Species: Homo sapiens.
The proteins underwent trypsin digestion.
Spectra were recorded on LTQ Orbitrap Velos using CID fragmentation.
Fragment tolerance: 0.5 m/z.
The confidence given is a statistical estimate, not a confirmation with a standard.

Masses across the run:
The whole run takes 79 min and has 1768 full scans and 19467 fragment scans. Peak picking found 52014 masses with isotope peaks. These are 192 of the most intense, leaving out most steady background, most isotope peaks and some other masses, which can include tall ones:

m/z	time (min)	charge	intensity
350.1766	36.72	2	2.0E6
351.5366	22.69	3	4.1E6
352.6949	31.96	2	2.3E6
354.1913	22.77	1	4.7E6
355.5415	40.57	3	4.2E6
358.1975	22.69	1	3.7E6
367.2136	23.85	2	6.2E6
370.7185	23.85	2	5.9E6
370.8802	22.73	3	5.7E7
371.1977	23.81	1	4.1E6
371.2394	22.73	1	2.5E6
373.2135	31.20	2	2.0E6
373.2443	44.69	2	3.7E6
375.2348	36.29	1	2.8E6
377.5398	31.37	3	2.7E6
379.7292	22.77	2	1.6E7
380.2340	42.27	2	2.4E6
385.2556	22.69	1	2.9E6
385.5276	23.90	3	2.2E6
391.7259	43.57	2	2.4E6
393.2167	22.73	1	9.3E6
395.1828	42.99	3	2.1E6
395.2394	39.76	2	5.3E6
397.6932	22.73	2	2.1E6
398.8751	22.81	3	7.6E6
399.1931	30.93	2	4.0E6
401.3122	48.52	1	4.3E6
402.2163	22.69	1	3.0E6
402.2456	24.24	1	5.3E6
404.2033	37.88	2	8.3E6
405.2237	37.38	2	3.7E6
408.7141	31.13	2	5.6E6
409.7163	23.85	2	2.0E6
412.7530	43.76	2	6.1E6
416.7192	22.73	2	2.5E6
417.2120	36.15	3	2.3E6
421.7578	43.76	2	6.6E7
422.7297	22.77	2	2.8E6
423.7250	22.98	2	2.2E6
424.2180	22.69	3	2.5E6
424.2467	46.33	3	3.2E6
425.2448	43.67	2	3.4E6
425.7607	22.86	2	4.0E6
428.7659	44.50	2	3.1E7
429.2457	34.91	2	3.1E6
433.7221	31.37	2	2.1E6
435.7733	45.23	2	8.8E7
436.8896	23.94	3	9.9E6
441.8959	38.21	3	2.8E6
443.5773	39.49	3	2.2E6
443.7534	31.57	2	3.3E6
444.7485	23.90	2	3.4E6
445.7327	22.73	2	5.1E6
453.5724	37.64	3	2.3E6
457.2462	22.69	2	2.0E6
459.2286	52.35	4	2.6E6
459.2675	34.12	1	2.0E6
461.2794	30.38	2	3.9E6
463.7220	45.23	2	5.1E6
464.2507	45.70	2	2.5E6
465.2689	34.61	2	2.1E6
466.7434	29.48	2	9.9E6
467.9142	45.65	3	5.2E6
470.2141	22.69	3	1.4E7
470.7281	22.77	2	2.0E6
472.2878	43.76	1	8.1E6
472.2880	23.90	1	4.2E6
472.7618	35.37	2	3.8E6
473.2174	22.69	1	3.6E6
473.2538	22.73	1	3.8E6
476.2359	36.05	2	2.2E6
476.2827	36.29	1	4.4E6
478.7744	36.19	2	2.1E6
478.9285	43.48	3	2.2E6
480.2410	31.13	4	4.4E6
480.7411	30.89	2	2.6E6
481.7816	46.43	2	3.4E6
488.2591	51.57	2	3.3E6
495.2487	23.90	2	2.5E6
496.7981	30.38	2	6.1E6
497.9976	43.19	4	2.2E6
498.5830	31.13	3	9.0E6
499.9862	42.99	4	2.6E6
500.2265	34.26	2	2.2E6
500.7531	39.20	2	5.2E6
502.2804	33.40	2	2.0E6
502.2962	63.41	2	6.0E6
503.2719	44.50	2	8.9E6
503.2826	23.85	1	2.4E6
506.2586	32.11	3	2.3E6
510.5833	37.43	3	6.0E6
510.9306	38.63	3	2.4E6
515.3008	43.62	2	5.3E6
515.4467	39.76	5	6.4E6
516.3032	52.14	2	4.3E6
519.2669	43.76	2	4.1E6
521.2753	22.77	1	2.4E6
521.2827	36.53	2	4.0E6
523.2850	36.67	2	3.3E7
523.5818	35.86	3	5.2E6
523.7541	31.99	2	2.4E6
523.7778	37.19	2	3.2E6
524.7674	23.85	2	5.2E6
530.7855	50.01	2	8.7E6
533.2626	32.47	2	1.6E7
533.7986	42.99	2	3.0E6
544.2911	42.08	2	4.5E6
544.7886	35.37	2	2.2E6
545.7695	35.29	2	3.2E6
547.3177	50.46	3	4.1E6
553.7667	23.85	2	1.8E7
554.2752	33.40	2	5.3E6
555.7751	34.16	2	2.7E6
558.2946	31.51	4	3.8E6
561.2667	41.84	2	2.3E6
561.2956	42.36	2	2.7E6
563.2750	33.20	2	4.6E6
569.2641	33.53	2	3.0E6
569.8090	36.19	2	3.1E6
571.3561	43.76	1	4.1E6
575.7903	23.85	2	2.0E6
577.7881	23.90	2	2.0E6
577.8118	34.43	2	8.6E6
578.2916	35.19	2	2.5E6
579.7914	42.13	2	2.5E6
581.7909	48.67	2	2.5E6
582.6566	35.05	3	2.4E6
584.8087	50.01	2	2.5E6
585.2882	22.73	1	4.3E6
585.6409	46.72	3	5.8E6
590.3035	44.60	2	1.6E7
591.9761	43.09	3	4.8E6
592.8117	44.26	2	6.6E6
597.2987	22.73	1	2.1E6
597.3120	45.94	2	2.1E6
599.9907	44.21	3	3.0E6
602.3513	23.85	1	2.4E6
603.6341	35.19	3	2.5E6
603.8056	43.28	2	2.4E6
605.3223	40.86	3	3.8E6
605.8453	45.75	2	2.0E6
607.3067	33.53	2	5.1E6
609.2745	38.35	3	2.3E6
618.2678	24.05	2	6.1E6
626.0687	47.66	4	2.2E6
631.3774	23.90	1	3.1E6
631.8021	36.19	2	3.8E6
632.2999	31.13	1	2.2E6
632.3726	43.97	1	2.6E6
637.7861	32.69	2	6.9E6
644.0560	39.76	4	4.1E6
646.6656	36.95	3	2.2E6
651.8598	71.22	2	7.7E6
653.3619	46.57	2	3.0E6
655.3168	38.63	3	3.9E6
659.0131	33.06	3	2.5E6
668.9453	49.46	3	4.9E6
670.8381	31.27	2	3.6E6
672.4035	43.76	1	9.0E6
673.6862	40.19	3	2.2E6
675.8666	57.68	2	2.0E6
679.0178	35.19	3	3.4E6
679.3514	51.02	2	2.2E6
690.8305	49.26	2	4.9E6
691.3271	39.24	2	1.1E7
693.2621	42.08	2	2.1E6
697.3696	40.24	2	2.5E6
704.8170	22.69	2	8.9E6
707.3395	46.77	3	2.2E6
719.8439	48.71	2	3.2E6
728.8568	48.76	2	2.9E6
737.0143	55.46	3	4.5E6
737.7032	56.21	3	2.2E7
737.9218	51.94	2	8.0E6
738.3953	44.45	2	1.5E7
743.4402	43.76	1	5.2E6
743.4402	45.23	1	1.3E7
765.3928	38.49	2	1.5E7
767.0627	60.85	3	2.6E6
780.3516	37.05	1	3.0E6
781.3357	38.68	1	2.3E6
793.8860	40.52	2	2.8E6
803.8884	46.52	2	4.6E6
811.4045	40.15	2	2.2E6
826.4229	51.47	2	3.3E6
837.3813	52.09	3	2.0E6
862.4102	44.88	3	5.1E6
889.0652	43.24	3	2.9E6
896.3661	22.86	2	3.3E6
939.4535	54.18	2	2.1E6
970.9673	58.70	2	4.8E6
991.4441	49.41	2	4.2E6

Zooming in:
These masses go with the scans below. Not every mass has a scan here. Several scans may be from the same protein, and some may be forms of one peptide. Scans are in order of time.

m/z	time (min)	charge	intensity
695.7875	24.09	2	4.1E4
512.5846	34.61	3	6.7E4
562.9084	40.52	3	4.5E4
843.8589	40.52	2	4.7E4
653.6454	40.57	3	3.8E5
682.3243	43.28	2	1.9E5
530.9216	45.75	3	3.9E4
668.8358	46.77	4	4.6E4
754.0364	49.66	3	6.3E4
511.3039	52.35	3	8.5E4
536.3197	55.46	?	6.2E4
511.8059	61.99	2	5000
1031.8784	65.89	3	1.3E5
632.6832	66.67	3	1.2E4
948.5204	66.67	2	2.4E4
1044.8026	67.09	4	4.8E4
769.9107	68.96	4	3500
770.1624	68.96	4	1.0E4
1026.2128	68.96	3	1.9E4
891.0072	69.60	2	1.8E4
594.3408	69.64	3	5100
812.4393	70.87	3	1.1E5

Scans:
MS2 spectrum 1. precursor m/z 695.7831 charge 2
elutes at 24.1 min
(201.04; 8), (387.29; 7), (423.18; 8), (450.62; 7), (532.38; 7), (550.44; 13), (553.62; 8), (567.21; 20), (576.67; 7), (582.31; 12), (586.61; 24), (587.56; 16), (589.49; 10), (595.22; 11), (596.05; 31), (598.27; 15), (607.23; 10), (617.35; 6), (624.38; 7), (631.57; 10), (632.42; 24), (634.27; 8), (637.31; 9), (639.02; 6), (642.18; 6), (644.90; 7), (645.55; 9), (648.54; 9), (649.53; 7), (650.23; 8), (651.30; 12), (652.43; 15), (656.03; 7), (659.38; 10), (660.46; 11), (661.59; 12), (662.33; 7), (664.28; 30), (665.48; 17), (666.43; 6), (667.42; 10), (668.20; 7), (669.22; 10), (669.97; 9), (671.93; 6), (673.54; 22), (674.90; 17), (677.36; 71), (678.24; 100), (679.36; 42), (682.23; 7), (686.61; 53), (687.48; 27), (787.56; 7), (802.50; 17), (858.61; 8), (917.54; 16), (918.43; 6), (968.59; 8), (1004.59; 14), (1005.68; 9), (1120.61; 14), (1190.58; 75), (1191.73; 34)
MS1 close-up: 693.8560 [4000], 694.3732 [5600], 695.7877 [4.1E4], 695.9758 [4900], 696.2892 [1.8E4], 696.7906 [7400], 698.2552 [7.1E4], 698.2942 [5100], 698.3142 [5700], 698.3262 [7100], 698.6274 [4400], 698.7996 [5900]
Top hit: TVADSDESYM(ox)EK (confidence 0.99)
Source protein: Claspin (CLSPN, Q9HAW4)
Fragment assignments: 387.29 -> b4, 589.49 -> b6, 596.05 -> y10(2+), 645.55 -> y11(2+), 673.54 -> y5, 686.61 -> precursor-H2O(2+), 787.56 -> b8-H2O, 802.50 -> y6, 917.54 -> y7, 918.43 -> y7 13C, 968.59 -> b9, 1004.59 -> y8, 1005.68 -> y8 13C, 1190.58 -> y10, 1191.73 -> y10 13C

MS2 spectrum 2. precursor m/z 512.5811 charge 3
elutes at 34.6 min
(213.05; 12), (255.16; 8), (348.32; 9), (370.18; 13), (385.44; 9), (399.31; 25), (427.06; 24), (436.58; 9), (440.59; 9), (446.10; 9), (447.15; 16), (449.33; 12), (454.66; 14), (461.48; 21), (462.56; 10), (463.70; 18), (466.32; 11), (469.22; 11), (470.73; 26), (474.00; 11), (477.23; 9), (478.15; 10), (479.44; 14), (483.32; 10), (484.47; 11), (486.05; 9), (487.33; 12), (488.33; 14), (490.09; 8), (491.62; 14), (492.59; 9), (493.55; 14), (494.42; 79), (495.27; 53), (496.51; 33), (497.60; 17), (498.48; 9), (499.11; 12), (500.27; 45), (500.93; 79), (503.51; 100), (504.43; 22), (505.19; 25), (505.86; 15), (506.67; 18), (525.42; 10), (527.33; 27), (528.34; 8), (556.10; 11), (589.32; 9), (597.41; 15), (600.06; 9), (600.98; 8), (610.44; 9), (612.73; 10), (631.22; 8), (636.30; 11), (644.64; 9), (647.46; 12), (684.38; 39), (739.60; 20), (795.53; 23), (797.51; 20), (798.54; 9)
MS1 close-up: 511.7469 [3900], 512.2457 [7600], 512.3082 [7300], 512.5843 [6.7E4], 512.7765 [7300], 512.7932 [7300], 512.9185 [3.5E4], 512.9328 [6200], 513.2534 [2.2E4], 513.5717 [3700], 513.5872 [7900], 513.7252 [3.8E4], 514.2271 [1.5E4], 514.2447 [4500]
Top hit: RLEQPDLSSEM(ox)SK (confidence 0.98)
Source protein: General transcription factor 3C polypeptide 2 (GTF3C2, Q8WUA4)
Fragment assignments: 399.31 -> b3 or y7(2+), 427.06 -> b7(2+), 527.33 -> b4, 528.34 -> b4 13C, 597.41 -> y5, 684.38 -> y6, 797.51 -> y7, 798.54 -> y7 13C

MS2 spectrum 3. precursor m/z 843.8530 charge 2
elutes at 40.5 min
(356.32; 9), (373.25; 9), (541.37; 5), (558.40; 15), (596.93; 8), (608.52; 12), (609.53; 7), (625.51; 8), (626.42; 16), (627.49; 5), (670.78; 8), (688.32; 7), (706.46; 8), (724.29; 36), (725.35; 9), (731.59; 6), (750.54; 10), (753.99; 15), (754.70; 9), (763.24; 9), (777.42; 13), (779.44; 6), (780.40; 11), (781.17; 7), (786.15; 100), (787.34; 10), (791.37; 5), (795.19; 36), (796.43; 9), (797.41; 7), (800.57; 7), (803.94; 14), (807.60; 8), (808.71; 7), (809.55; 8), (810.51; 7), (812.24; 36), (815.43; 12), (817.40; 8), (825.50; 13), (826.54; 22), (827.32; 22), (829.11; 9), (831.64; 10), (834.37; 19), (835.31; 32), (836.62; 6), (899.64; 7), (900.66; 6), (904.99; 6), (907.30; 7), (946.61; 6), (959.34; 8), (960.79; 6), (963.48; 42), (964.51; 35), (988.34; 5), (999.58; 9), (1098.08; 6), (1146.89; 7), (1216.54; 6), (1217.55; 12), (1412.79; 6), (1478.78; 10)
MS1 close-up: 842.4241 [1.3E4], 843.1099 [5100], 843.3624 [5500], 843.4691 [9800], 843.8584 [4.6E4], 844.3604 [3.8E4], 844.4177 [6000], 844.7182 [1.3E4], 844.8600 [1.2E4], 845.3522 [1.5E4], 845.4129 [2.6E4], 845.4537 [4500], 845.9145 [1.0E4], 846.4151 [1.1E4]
Top hit: AHFNAM(ox)FQPSS(ph)PTR (confidence 0.90) / AHFNAM(ox)FQPS(ph)SPTR (confidence 0.10)
Source protein: General transcription factor 3C polypeptide 2 (GTF3C2, Q8WUA4)
Fragment assignments for the first candidate: 356.32 -> b3 or y3-NH3, 373.25 -> y3, 541.37 -> b5, 626.42 -> y6-H3PO4, 627.49 -> y6-H3PO4 13C, 688.32 -> b6, 724.29 -> y6, 725.35 -> y6 13C, 795.19 -> precursor-H3PO4(2+), 817.40 -> b7-H2O, 834.37 -> y7-H2O, 946.61 -> b8-NH3, 963.48 -> b8, 999.58 -> y8, 1216.54 -> b11-H3PO4, 1217.55 -> y10, 1478.78 -> y12

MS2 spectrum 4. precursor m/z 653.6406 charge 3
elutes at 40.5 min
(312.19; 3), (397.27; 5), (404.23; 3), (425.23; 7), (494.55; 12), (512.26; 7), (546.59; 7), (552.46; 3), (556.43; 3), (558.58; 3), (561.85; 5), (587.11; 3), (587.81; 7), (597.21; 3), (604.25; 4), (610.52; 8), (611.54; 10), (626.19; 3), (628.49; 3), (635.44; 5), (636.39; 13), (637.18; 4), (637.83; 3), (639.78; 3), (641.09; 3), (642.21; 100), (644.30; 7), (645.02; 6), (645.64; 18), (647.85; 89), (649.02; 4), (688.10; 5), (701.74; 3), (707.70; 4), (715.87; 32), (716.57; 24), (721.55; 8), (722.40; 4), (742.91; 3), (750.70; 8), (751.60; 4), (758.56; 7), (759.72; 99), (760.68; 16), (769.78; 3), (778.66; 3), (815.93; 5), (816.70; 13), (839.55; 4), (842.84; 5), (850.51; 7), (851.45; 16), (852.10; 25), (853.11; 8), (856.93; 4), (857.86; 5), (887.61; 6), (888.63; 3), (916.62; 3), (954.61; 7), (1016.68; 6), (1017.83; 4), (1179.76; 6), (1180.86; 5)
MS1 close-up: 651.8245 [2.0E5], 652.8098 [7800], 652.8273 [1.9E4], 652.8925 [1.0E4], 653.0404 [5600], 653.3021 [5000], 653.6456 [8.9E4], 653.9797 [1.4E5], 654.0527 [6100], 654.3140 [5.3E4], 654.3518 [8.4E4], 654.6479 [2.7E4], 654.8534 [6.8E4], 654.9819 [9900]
Top hit: QEALSGSLADHEYTARPN (confidence 0.99)
Source protein: Histone lysine demethylase PHF8 (PHF8, Q9UPP1)
Fragment assignments: 425.23 -> b4-NH3, 494.55 -> y8(2+), 512.26 -> b5-NH3, 647.85 -> precursor-H2O(3+), 715.87 -> y13(2+), 750.70 -> y14-H2O(2+) or y14-NH3(2+), 759.72 -> y14(2+), 815.93 -> y15(2+), 850.51 -> y7, 851.45 -> y16(2+)

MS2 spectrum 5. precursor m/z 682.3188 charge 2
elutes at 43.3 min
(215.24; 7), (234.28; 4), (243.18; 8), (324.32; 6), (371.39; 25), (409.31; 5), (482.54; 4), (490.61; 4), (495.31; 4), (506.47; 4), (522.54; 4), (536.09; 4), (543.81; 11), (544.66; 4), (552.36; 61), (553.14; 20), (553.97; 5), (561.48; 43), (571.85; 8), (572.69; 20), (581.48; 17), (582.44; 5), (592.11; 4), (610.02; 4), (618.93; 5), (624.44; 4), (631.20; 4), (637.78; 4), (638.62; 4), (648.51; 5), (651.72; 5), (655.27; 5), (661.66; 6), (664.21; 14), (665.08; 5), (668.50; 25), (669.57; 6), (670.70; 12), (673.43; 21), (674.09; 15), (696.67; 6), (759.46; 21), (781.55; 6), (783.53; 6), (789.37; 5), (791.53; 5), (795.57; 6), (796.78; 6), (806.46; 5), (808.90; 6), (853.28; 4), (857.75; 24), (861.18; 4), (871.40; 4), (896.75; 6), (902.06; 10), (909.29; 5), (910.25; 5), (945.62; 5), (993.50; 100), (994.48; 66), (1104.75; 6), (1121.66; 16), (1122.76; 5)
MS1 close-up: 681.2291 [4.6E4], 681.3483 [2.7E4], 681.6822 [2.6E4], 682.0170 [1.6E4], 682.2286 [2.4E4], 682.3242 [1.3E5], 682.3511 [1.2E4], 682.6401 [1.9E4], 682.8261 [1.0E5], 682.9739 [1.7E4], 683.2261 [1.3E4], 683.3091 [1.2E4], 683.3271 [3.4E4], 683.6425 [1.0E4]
Top hit: LEQPDLSSEMSK (confidence 0.99)
Source protein: General transcription factor 3C polypeptide 2 (GTF3C2, Q8WUA4)
Fragment assignments: 215.24 -> a2, 234.28 -> y2, 243.18 -> b2, 371.39 -> b3, 552.36 -> y10-H2O(2+), 561.48 -> y10(2+), 581.48 -> y5, 582.44 -> y5 13C, 668.50 -> y6, 669.57 -> y6 13C, 673.43 -> precursor-H2O(2+), 696.67 -> b6, 781.55 -> y7, 783.53 -> b7, 993.50 -> y9, 994.48 -> y9 13C, 1121.66 -> y10, 1122.76 -> y10 13C

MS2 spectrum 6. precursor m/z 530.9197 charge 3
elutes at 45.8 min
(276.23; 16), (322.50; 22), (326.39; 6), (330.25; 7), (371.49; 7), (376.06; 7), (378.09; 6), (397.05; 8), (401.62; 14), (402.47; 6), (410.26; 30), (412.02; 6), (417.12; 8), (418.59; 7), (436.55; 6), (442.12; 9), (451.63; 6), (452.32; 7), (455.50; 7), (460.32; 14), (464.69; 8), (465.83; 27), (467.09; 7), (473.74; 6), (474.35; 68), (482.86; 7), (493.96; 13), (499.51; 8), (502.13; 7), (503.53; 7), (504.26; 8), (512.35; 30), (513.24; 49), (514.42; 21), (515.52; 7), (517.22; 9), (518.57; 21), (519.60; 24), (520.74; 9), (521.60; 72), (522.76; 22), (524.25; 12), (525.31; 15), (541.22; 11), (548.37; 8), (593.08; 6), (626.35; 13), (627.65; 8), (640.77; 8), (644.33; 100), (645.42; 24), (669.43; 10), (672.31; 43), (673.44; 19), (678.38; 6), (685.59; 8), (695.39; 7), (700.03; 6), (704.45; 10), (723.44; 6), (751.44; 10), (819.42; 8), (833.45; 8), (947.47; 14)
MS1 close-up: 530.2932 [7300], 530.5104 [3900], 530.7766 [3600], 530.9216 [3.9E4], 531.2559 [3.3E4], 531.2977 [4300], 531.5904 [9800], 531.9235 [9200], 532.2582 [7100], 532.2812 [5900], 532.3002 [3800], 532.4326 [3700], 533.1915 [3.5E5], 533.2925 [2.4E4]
Top hit: AHFNAMFQPSSPTR (confidence 0.99)
Source protein: General transcription factor 3C polypeptide 2 (GTF3C2, Q8WUA4)
Fragment assignments: 276.23 -> y2, 410.26 -> b7(2+), 460.32 -> y4, 474.35 -> b8(2+), 513.24 -> a5, 524.25 -> b5-NH3, 541.22 -> b5, 626.35 -> y6-H2O, 644.33 -> y6, 645.42 -> y6 13C, 672.31 -> b6, 673.44 -> b6 13C, 819.42 -> b7, 947.47 -> b8

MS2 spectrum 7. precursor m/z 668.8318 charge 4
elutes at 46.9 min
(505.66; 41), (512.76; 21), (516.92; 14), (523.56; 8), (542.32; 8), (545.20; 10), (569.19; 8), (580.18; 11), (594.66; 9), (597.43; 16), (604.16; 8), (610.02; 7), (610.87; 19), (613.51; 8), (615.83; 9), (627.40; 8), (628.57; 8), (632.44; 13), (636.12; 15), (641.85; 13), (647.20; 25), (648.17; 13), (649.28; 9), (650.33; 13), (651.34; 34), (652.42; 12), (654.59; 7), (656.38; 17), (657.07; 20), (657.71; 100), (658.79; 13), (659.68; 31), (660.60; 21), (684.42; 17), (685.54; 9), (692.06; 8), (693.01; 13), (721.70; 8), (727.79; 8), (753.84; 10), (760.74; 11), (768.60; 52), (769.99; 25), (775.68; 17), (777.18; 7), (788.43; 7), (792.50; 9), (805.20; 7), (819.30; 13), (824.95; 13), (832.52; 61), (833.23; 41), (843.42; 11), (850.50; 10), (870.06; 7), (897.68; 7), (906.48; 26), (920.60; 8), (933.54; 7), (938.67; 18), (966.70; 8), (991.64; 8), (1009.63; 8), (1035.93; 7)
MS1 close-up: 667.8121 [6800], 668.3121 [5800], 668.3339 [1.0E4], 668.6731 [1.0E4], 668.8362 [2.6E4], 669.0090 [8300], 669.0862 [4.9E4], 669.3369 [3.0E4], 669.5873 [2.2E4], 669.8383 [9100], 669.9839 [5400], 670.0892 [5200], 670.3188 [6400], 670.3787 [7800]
Top hit: RLPPEQESLSRLEQPDLSSEM(ox)SK (confidence 0.90)
Source protein: General transcription factor 3C polypeptide 2 (GTF3C2, Q8WUA4)
Fragment assignments: 512.76 -> y13(3+) or b13(3+), 597.43 -> y5, 651.34 -> y17(3+), 684.42 -> y6, 685.54 -> y6 13C, 768.60 -> y13(2+) or b13(2+), 832.52 -> b14(2+), 850.50 -> b7, 938.67 -> b16(2+), 1009.63 -> y9

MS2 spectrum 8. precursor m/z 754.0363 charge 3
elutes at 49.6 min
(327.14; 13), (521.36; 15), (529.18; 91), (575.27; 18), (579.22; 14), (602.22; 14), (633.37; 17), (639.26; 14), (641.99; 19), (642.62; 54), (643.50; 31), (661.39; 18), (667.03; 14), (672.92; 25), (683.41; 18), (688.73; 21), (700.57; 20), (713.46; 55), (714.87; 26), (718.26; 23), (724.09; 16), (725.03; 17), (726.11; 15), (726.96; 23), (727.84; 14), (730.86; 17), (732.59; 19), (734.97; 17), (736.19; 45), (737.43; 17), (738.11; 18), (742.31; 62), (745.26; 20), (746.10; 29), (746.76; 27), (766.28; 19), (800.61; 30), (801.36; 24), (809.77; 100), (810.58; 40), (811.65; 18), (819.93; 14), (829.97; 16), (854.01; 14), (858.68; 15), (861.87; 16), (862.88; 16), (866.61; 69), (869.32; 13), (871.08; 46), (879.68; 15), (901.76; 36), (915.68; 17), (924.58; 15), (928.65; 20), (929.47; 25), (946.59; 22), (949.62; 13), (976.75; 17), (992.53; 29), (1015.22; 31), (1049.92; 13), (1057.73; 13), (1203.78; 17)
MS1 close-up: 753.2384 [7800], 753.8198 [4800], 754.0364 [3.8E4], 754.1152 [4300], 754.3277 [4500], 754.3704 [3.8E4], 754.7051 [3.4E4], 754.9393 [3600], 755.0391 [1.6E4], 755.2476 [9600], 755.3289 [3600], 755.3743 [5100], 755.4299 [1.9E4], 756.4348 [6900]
Top hit: GSEQTTGAENEVETNALPVVSK (confidence 0.99)
Source protein: Claspin (CLSPN, Q9HAW4)
Fragment assignments: 529.18 -> y5, 579.22 -> y11(2+), 602.22 -> b12(2+), 642.62 -> y6, 661.39 -> b7, 667.03 -> b13(2+), 700.57 -> y13(2+), 713.46 -> y7, 800.61 -> y15(2+), 809.77 -> b16(2+), 866.61 -> b17(2+), 879.68 -> y17(2+), 928.65 -> y9, 1057.73 -> y10 or b21(2+)

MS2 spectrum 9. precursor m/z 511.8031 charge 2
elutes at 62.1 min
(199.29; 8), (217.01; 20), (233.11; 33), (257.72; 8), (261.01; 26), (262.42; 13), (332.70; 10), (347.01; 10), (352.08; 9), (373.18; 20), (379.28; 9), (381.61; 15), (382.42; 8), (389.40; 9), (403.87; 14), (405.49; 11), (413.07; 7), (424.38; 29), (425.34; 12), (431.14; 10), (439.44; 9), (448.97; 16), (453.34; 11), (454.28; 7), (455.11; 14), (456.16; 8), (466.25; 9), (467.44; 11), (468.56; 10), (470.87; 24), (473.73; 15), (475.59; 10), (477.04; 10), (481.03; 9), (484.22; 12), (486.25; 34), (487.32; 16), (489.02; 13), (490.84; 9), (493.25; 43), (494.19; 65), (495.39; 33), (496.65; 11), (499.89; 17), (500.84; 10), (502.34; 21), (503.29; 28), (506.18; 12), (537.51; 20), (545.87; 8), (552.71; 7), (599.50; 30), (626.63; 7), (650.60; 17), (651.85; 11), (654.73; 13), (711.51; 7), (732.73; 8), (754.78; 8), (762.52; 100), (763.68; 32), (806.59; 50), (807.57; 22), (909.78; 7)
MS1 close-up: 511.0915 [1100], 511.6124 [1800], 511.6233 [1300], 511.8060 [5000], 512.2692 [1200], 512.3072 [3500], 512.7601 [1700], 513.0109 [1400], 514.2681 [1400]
Top hit: IFYLIRPT (confidence 0.99)
Source protein: Histone lysine demethylase PHF8 (PHF8, Q9UPP1)
Fragment assignments: 199.29 -> y2-H2O, 217.01 -> y2, 233.11 -> a2, 373.18 -> y3, 424.38 -> b3, 486.25 -> y4, 537.51 -> b4, 599.50 -> y5, 650.60 -> b5, 762.52 -> y6, 763.68 -> y6 13C, 806.59 -> b6, 807.57 -> b6 13C, 909.78 -> y7

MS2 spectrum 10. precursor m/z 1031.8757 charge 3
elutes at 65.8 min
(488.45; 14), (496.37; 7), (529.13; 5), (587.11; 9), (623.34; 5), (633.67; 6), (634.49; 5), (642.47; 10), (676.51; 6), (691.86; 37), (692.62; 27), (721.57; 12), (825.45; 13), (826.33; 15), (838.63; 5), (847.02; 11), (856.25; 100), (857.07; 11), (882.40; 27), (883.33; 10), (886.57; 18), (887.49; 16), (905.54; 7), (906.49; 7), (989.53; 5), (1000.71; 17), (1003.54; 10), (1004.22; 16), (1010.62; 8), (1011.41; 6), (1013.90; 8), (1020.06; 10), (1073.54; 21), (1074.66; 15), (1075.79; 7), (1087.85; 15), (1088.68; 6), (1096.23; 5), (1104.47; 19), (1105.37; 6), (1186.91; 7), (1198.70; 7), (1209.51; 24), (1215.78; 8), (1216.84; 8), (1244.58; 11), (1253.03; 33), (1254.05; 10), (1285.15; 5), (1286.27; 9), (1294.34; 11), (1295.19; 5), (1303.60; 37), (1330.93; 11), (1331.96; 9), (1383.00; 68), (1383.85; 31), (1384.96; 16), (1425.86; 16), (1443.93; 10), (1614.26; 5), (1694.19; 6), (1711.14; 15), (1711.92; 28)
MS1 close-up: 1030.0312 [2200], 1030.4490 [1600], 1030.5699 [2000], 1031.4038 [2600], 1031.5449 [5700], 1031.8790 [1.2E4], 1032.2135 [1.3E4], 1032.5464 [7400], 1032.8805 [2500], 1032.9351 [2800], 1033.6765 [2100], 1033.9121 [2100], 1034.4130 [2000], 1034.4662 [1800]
Top hit: RPQQPNPPSAPLVPGLLDQSNPLSTPM(ox)PK isolated at M+1 (confidence 0.65) / RPQQPN(deam)PPSAPLVPGLLDQSNPLSTPM(ox)PK (confidence 0.10) / RPQQ(deam)PNPPSAPLVPGLLDQSNPLSTPM(ox)PK (confidence 0.05)
Source protein: General transcription factor 3C polypeptide 2 (GTF3C2, Q8WUA4), if the peptide is right
Fragment assignments for the first candidate: 488.45 -> y4, 642.47 -> b12(2+), 676.51 -> y6, 691.86 -> b13(2+), 721.57 -> b6, 825.45 -> b16(2+), 856.25 -> y16(2+), 882.40 -> b17(2+), 886.57 -> y8, 905.54 -> y17(2+), 1000.71 -> y9, 1003.54 -> b19(2+), 1010.62 -> y19(2+), 1073.54 -> b10, 1074.66 -> b10 13C, 1087.85 -> y10, 1088.68 -> y10 13C, 1104.47 -> b21(2+), 1186.91 -> y23(2+), 1198.70 -> y11-NH3, 1209.51 -> b23(2+), 1215.78 -> y11, 1216.84 -> y11 13C, 1253.03 -> b24(2+), 1294.34 -> b25-H2O(2+), 1303.60 -> b25(2+), 1330.93 -> y12, 1331.96 -> y12 13C, 1383.00 -> b13, 1383.85 -> b13 13C, 1443.93 -> y13, 1711.14 -> y16

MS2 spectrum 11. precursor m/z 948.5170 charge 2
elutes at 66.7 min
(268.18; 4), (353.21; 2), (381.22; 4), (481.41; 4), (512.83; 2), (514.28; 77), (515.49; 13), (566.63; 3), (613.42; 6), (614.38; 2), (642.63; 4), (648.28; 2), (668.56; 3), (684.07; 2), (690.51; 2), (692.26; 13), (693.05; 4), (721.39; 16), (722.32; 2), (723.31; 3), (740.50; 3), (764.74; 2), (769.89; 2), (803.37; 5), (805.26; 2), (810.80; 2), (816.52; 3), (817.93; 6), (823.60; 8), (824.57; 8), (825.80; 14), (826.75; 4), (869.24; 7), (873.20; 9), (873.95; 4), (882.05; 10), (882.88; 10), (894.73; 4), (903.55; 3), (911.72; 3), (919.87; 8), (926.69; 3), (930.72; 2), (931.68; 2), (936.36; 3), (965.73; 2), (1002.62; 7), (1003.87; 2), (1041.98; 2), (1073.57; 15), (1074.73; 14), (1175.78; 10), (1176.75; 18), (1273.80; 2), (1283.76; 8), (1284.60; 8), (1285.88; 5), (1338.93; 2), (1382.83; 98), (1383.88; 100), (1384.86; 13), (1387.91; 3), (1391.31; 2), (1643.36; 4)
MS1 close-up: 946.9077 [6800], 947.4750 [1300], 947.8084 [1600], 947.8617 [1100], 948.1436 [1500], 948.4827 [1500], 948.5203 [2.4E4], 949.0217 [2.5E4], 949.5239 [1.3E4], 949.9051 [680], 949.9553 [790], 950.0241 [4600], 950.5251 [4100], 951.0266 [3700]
Top hit: RPQQPNPPSAPLVPGLLD (confidence 0.99)
Source protein: General transcription factor 3C polypeptide 2 (GTF3C2, Q8WUA4)
Fragment assignments: 514.28 -> y5, 613.42 -> y6, 614.38 -> y6 13C, 692.26 -> b13(2+), 721.39 -> b6, 722.32 -> b6 13C, 740.50 -> b14(2+), 823.60 -> y8, 825.80 -> b16(2+), 873.20 -> b17-H2O(2+), 882.05 -> b17(2+), 894.73 -> y9, 1002.62 -> b9, 1073.57 -> b10, 1175.78 -> y12, 1283.76 -> b12, 1382.83 -> b13, 1383.88 -> b13 13C

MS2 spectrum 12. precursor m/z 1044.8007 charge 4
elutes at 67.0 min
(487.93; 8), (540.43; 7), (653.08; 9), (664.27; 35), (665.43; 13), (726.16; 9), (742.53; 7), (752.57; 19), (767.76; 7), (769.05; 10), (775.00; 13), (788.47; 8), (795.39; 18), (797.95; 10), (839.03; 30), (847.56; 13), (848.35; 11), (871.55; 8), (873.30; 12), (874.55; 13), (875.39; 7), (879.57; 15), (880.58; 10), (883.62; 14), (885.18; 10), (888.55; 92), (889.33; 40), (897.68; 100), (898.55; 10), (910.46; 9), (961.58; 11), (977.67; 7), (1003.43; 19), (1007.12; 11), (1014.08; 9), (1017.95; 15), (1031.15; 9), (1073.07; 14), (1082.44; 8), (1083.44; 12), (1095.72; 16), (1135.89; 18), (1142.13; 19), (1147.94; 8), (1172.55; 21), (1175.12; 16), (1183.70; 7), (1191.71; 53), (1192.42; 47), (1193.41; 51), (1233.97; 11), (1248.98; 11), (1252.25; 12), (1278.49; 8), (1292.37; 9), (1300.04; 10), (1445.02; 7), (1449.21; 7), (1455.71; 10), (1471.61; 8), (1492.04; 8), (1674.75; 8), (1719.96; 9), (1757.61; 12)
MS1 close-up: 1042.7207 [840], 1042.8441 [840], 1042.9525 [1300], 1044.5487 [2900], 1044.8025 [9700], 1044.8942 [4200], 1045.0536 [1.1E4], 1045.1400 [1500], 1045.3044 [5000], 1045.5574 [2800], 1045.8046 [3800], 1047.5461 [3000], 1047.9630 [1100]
Top hit: EVEQPRPQDSNLSLTVPAPTVAATPQLVTSSSPLPPPEPK isolated at M+1 (confidence 0.50) / EVEQPRPQDSN(deam)LSLTVPAPTVAATPQLVTSSSPLPPPEPK (confidence 0.05)
Source protein: Histone lysine demethylase PHF8 (PHF8, Q9UPP1), if the peptide is right
Fragment assignments for the first candidate: 540.43 -> b9(2+), 664.27 -> y6, 665.43 -> y6 13C, 874.55 -> y8, 875.39 -> y8 13C, 897.68 -> b16(2+), 961.58 -> y9, 1191.71 -> y24(2+), 1300.04 -> b25(2+)

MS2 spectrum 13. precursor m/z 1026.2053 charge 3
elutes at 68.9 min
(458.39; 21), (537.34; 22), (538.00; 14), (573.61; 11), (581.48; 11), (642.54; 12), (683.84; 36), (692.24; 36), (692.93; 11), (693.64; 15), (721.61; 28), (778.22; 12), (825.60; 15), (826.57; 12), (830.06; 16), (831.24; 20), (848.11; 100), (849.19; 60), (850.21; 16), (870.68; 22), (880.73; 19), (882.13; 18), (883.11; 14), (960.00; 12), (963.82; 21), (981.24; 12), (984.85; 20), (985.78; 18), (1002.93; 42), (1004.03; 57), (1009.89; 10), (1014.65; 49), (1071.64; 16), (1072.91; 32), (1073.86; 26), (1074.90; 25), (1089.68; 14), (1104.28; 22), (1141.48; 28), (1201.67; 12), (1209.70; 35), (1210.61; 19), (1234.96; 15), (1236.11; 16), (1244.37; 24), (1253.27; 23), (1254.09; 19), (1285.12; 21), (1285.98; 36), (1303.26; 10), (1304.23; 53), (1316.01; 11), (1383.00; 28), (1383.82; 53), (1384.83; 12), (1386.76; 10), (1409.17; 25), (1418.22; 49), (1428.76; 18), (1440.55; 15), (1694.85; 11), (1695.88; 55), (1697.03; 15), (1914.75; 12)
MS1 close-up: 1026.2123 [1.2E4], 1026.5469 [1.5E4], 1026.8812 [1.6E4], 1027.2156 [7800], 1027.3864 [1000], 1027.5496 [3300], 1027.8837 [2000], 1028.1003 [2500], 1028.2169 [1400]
Against scan 11, the neutral mass is about 1180.57 Da heavier. Shared peaks include that scan's b6, b13, b13(2+), b16(2+) and b17(2+).
Top hit: RPQQPNPPSAPLVPGLLDQSNPLSTPMPK (confidence 0.99)
Source protein: General transcription factor 3C polypeptide 2 (GTF3C2, Q8WUA4)
Fragment assignments: 458.39 -> b8(2+), 573.61 -> y5, 642.54 -> y6-H2O or b12(2+), 692.24 -> b13(2+), 721.61 -> b6, 825.60 -> b16(2+), 848.11 -> y16(2+), 870.68 -> y8, 882.13 -> b17(2+), 984.85 -> y9, 1002.93 -> y19(2+), 1004.03 -> b19(2+), 1071.64 -> y10, 1072.91 -> y21-H2O(2+), 1104.28 -> b21(2+), 1236.11 -> y24(2+), 1303.26 -> b25(2+), 1383.00 -> b13

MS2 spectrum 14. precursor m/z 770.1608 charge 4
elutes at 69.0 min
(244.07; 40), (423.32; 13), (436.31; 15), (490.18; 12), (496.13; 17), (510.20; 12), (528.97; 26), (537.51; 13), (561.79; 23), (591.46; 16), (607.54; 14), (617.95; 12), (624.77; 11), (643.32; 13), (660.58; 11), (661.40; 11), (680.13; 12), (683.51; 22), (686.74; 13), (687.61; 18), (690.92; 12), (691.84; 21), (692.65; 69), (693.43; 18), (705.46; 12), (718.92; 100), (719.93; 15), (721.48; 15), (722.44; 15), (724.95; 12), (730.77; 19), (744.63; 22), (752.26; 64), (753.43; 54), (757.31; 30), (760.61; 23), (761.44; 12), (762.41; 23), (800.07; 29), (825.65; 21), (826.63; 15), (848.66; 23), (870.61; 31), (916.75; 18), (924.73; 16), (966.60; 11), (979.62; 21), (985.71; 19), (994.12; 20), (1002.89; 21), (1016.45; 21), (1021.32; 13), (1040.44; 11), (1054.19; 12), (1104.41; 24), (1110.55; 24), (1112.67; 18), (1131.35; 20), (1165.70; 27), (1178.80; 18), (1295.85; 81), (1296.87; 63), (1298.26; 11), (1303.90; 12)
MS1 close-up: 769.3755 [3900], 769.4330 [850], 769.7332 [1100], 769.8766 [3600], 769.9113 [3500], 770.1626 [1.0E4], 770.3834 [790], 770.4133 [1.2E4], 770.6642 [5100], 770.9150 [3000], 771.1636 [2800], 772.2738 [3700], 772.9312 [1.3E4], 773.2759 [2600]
Top hit: RPQQPNPPSAPLVPGLLDQSNPLSTPMPK isolated at M+1 (confidence 0.50) / RPQQPNPPSAPLVPGLLDQSN(deam)PLSTPMPK (confidence 0.20) / RPQQPNPPSAPLVPGLLDQ(deam)SNPLSTPMPK (confidence 0.05)
Source protein: General transcription factor 3C polypeptide 2 (GTF3C2, Q8WUA4), if the peptide is right
Fragment assignments for the first candidate: 244.07 -> y2, 510.20 -> b4, 537.51 -> b10(2+), 607.54 -> b5, 643.32 -> y6-NH3, 660.58 -> y6, 721.48 -> b6, 825.65 -> b16(2+), 870.61 -> y8, 966.60 -> y9-H2O, 1002.89 -> y19(2+), 1104.41 -> b21(2+), 1178.80 -> y23(2+)

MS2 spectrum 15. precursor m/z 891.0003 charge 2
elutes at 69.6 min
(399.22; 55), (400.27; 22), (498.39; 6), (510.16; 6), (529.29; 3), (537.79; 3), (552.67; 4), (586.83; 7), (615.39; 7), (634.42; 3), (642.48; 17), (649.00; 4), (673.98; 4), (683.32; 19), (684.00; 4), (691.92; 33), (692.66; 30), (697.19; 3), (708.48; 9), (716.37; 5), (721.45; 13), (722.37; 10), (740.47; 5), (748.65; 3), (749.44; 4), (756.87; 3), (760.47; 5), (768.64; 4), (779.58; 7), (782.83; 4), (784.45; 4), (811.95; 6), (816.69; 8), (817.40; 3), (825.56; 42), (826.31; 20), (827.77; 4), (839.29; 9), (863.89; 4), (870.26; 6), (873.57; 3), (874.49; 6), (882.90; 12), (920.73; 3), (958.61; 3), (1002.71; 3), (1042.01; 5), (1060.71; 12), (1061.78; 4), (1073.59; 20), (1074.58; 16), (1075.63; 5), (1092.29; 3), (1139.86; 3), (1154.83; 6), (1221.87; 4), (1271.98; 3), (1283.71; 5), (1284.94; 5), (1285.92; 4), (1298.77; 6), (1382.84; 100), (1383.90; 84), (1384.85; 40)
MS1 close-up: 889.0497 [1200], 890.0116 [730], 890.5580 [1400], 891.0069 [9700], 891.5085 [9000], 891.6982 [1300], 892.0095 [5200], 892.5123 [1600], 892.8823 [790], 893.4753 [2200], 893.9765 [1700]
Compared with scan 11, the neutral mass is about 115.03 Da lighter. The peaks in common include scan 11's b6, b9, b10, b12, b13, b13(2+) and b16(2+). Shifted by that mass: that scan's y5 to 399.22 (y4 here), y6 to 498.39 (y5 here), y8 to 708.48 (y7 here), y9 to 779.58 (y8 here), y12 to 1060.71 (y11 here).
Top hit: RPQQPNPPSAPLVPGLL (confidence 0.98)
Source protein: General transcription factor 3C polypeptide 2 (GTF3C2, Q8WUA4)
Fragment assignments: 399.22 -> y4, 498.39 -> y5, 642.48 -> b12(2+), 691.92 -> b13(2+), 708.48 -> y7, 721.45 -> b6, 779.58 -> y8, 816.69 -> b16-H2O(2+), 825.56 -> b16(2+), 882.90 -> precursor-NH3(2+), 1002.71 -> b9, 1060.71 -> y11, 1061.78 -> y11 13C, 1073.59 -> b10, 1074.58 -> b10 13C, 1283.71 -> b12, 1382.84 -> b13, 1383.90 -> b13 13C

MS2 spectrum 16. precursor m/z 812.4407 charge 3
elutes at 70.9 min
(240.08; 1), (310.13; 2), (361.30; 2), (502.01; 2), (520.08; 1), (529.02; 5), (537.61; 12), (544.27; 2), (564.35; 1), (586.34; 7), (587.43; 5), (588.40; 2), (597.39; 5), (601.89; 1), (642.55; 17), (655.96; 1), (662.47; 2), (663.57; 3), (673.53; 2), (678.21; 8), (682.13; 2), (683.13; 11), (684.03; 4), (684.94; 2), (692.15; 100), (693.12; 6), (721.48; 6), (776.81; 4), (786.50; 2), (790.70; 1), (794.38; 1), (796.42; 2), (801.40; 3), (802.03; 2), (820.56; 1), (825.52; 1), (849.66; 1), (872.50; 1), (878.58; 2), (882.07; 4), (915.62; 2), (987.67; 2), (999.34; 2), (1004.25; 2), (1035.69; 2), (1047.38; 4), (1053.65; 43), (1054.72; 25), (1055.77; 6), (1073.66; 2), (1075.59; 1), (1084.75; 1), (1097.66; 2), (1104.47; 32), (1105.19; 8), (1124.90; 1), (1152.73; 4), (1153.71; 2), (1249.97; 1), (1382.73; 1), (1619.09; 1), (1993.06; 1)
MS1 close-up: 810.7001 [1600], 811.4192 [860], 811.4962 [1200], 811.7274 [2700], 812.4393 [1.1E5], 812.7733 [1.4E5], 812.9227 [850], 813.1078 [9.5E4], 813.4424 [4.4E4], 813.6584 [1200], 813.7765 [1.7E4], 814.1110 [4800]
Against scan 11, the neutral mass is about 539.28 Da heavier. Recurring here: scan 11's b6, b13(2+) and b17(2+). Shifted by that mass: that scan's y5 to 1053.65 (y10 here).
Top hit: RPQQPNPPSAPLVPGLLDQSNPL (confidence 0.90)
Source protein: General transcription factor 3C polypeptide 2 (GTF3C2, Q8WUA4)
Fragment assignments: 502.01 -> b9(2+), 537.61 -> b10(2+), 642.55 -> b12(2+), 683.13 -> b13-H2O(2+), 692.15 -> b13(2+), 721.48 -> b6, 801.40 -> b7-NH3, 882.07 -> b17(2+), 915.62 -> b8, 1047.38 -> b20(2+), 1053.65 -> y10, 1054.72 -> y10 13C, 1104.47 -> b21(2+)

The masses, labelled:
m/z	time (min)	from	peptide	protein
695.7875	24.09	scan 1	TVADSDESYM(ox)EK	CLSPN
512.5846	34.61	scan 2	RLEQPDLSSEM(ox)SK	GTF3C2
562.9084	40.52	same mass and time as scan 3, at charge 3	AHFNAM(ox)FQPSS(ph)PTR (site uncertain)	GTF3C2
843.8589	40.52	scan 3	AHFNAM(ox)FQPSS(ph)PTR (site uncertain)	GTF3C2
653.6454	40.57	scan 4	QEALSGSLADHEYTARPN	PHF8
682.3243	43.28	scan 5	LEQPDLSSEMSK	GTF3C2
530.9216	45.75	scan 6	AHFNAMFQPSSPTR	GTF3C2
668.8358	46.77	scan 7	RLPPEQESLSRLEQPDLSSEM(ox)SK	GTF3C2
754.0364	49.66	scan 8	GSEQTTGAENEVETNALPVVSK	CLSPN
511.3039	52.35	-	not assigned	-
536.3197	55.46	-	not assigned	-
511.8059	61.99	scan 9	IFYLIRPT	PHF8
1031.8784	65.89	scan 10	RPQQPNPPSAPLVPGLLDQSNPLSTPM(ox)PK isolated at M+1 (uncertain)	GTF3C2, if the peptide is right
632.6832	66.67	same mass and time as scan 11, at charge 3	RPQQPNPPSAPLVPGLLD	GTF3C2
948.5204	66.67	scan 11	RPQQPNPPSAPLVPGLLD	GTF3C2
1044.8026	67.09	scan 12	EVEQPRPQDSNLSLTVPAPTVAATPQLVTSSSPLPPPEPK isolated at M+1 (only a guess)	PHF8, if the peptide is right
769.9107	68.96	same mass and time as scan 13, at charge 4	RPQQPNPPSAPLVPGLLDQSNPLSTPMPK	GTF3C2
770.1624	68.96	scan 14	RPQQPNPPSAPLVPGLLDQSNPLSTPMPK isolated at M+1 (only a guess)	GTF3C2, if the peptide is right
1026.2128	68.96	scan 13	RPQQPNPPSAPLVPGLLDQSNPLSTPMPK	GTF3C2
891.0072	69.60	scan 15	RPQQPNPPSAPLVPGLL	GTF3C2
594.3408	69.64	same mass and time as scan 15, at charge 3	RPQQPNPPSAPLVPGLL	GTF3C2
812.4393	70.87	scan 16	RPQQPNPPSAPLVPGLLDQSNPL	GTF3C2

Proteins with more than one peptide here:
- Scans 1 and 8: 2 peptides of Claspin (CLSPN, Q9HAW4). These scans cover residues 106-117 and 364-385 of its 1339 residues.
- Scans 2, 3, 5, 6, 7, 11, 13, 15 and 16: 8 peptides of General transcription factor 3C polypeptide 2 (GTF3C2, Q8WUA4). These scans cover residues 68-90, 113-141 and 883-896 of its 911 residues. Scans 10 and 14 may belong here too.
- Scans 4 and 9: 2 peptides of Histone lysine demethylase PHF8 (PHF8, Q9UPP1). These scans cover residues 301-308 and 978-995 of its 1060 residues. Scan 12 may belong here too.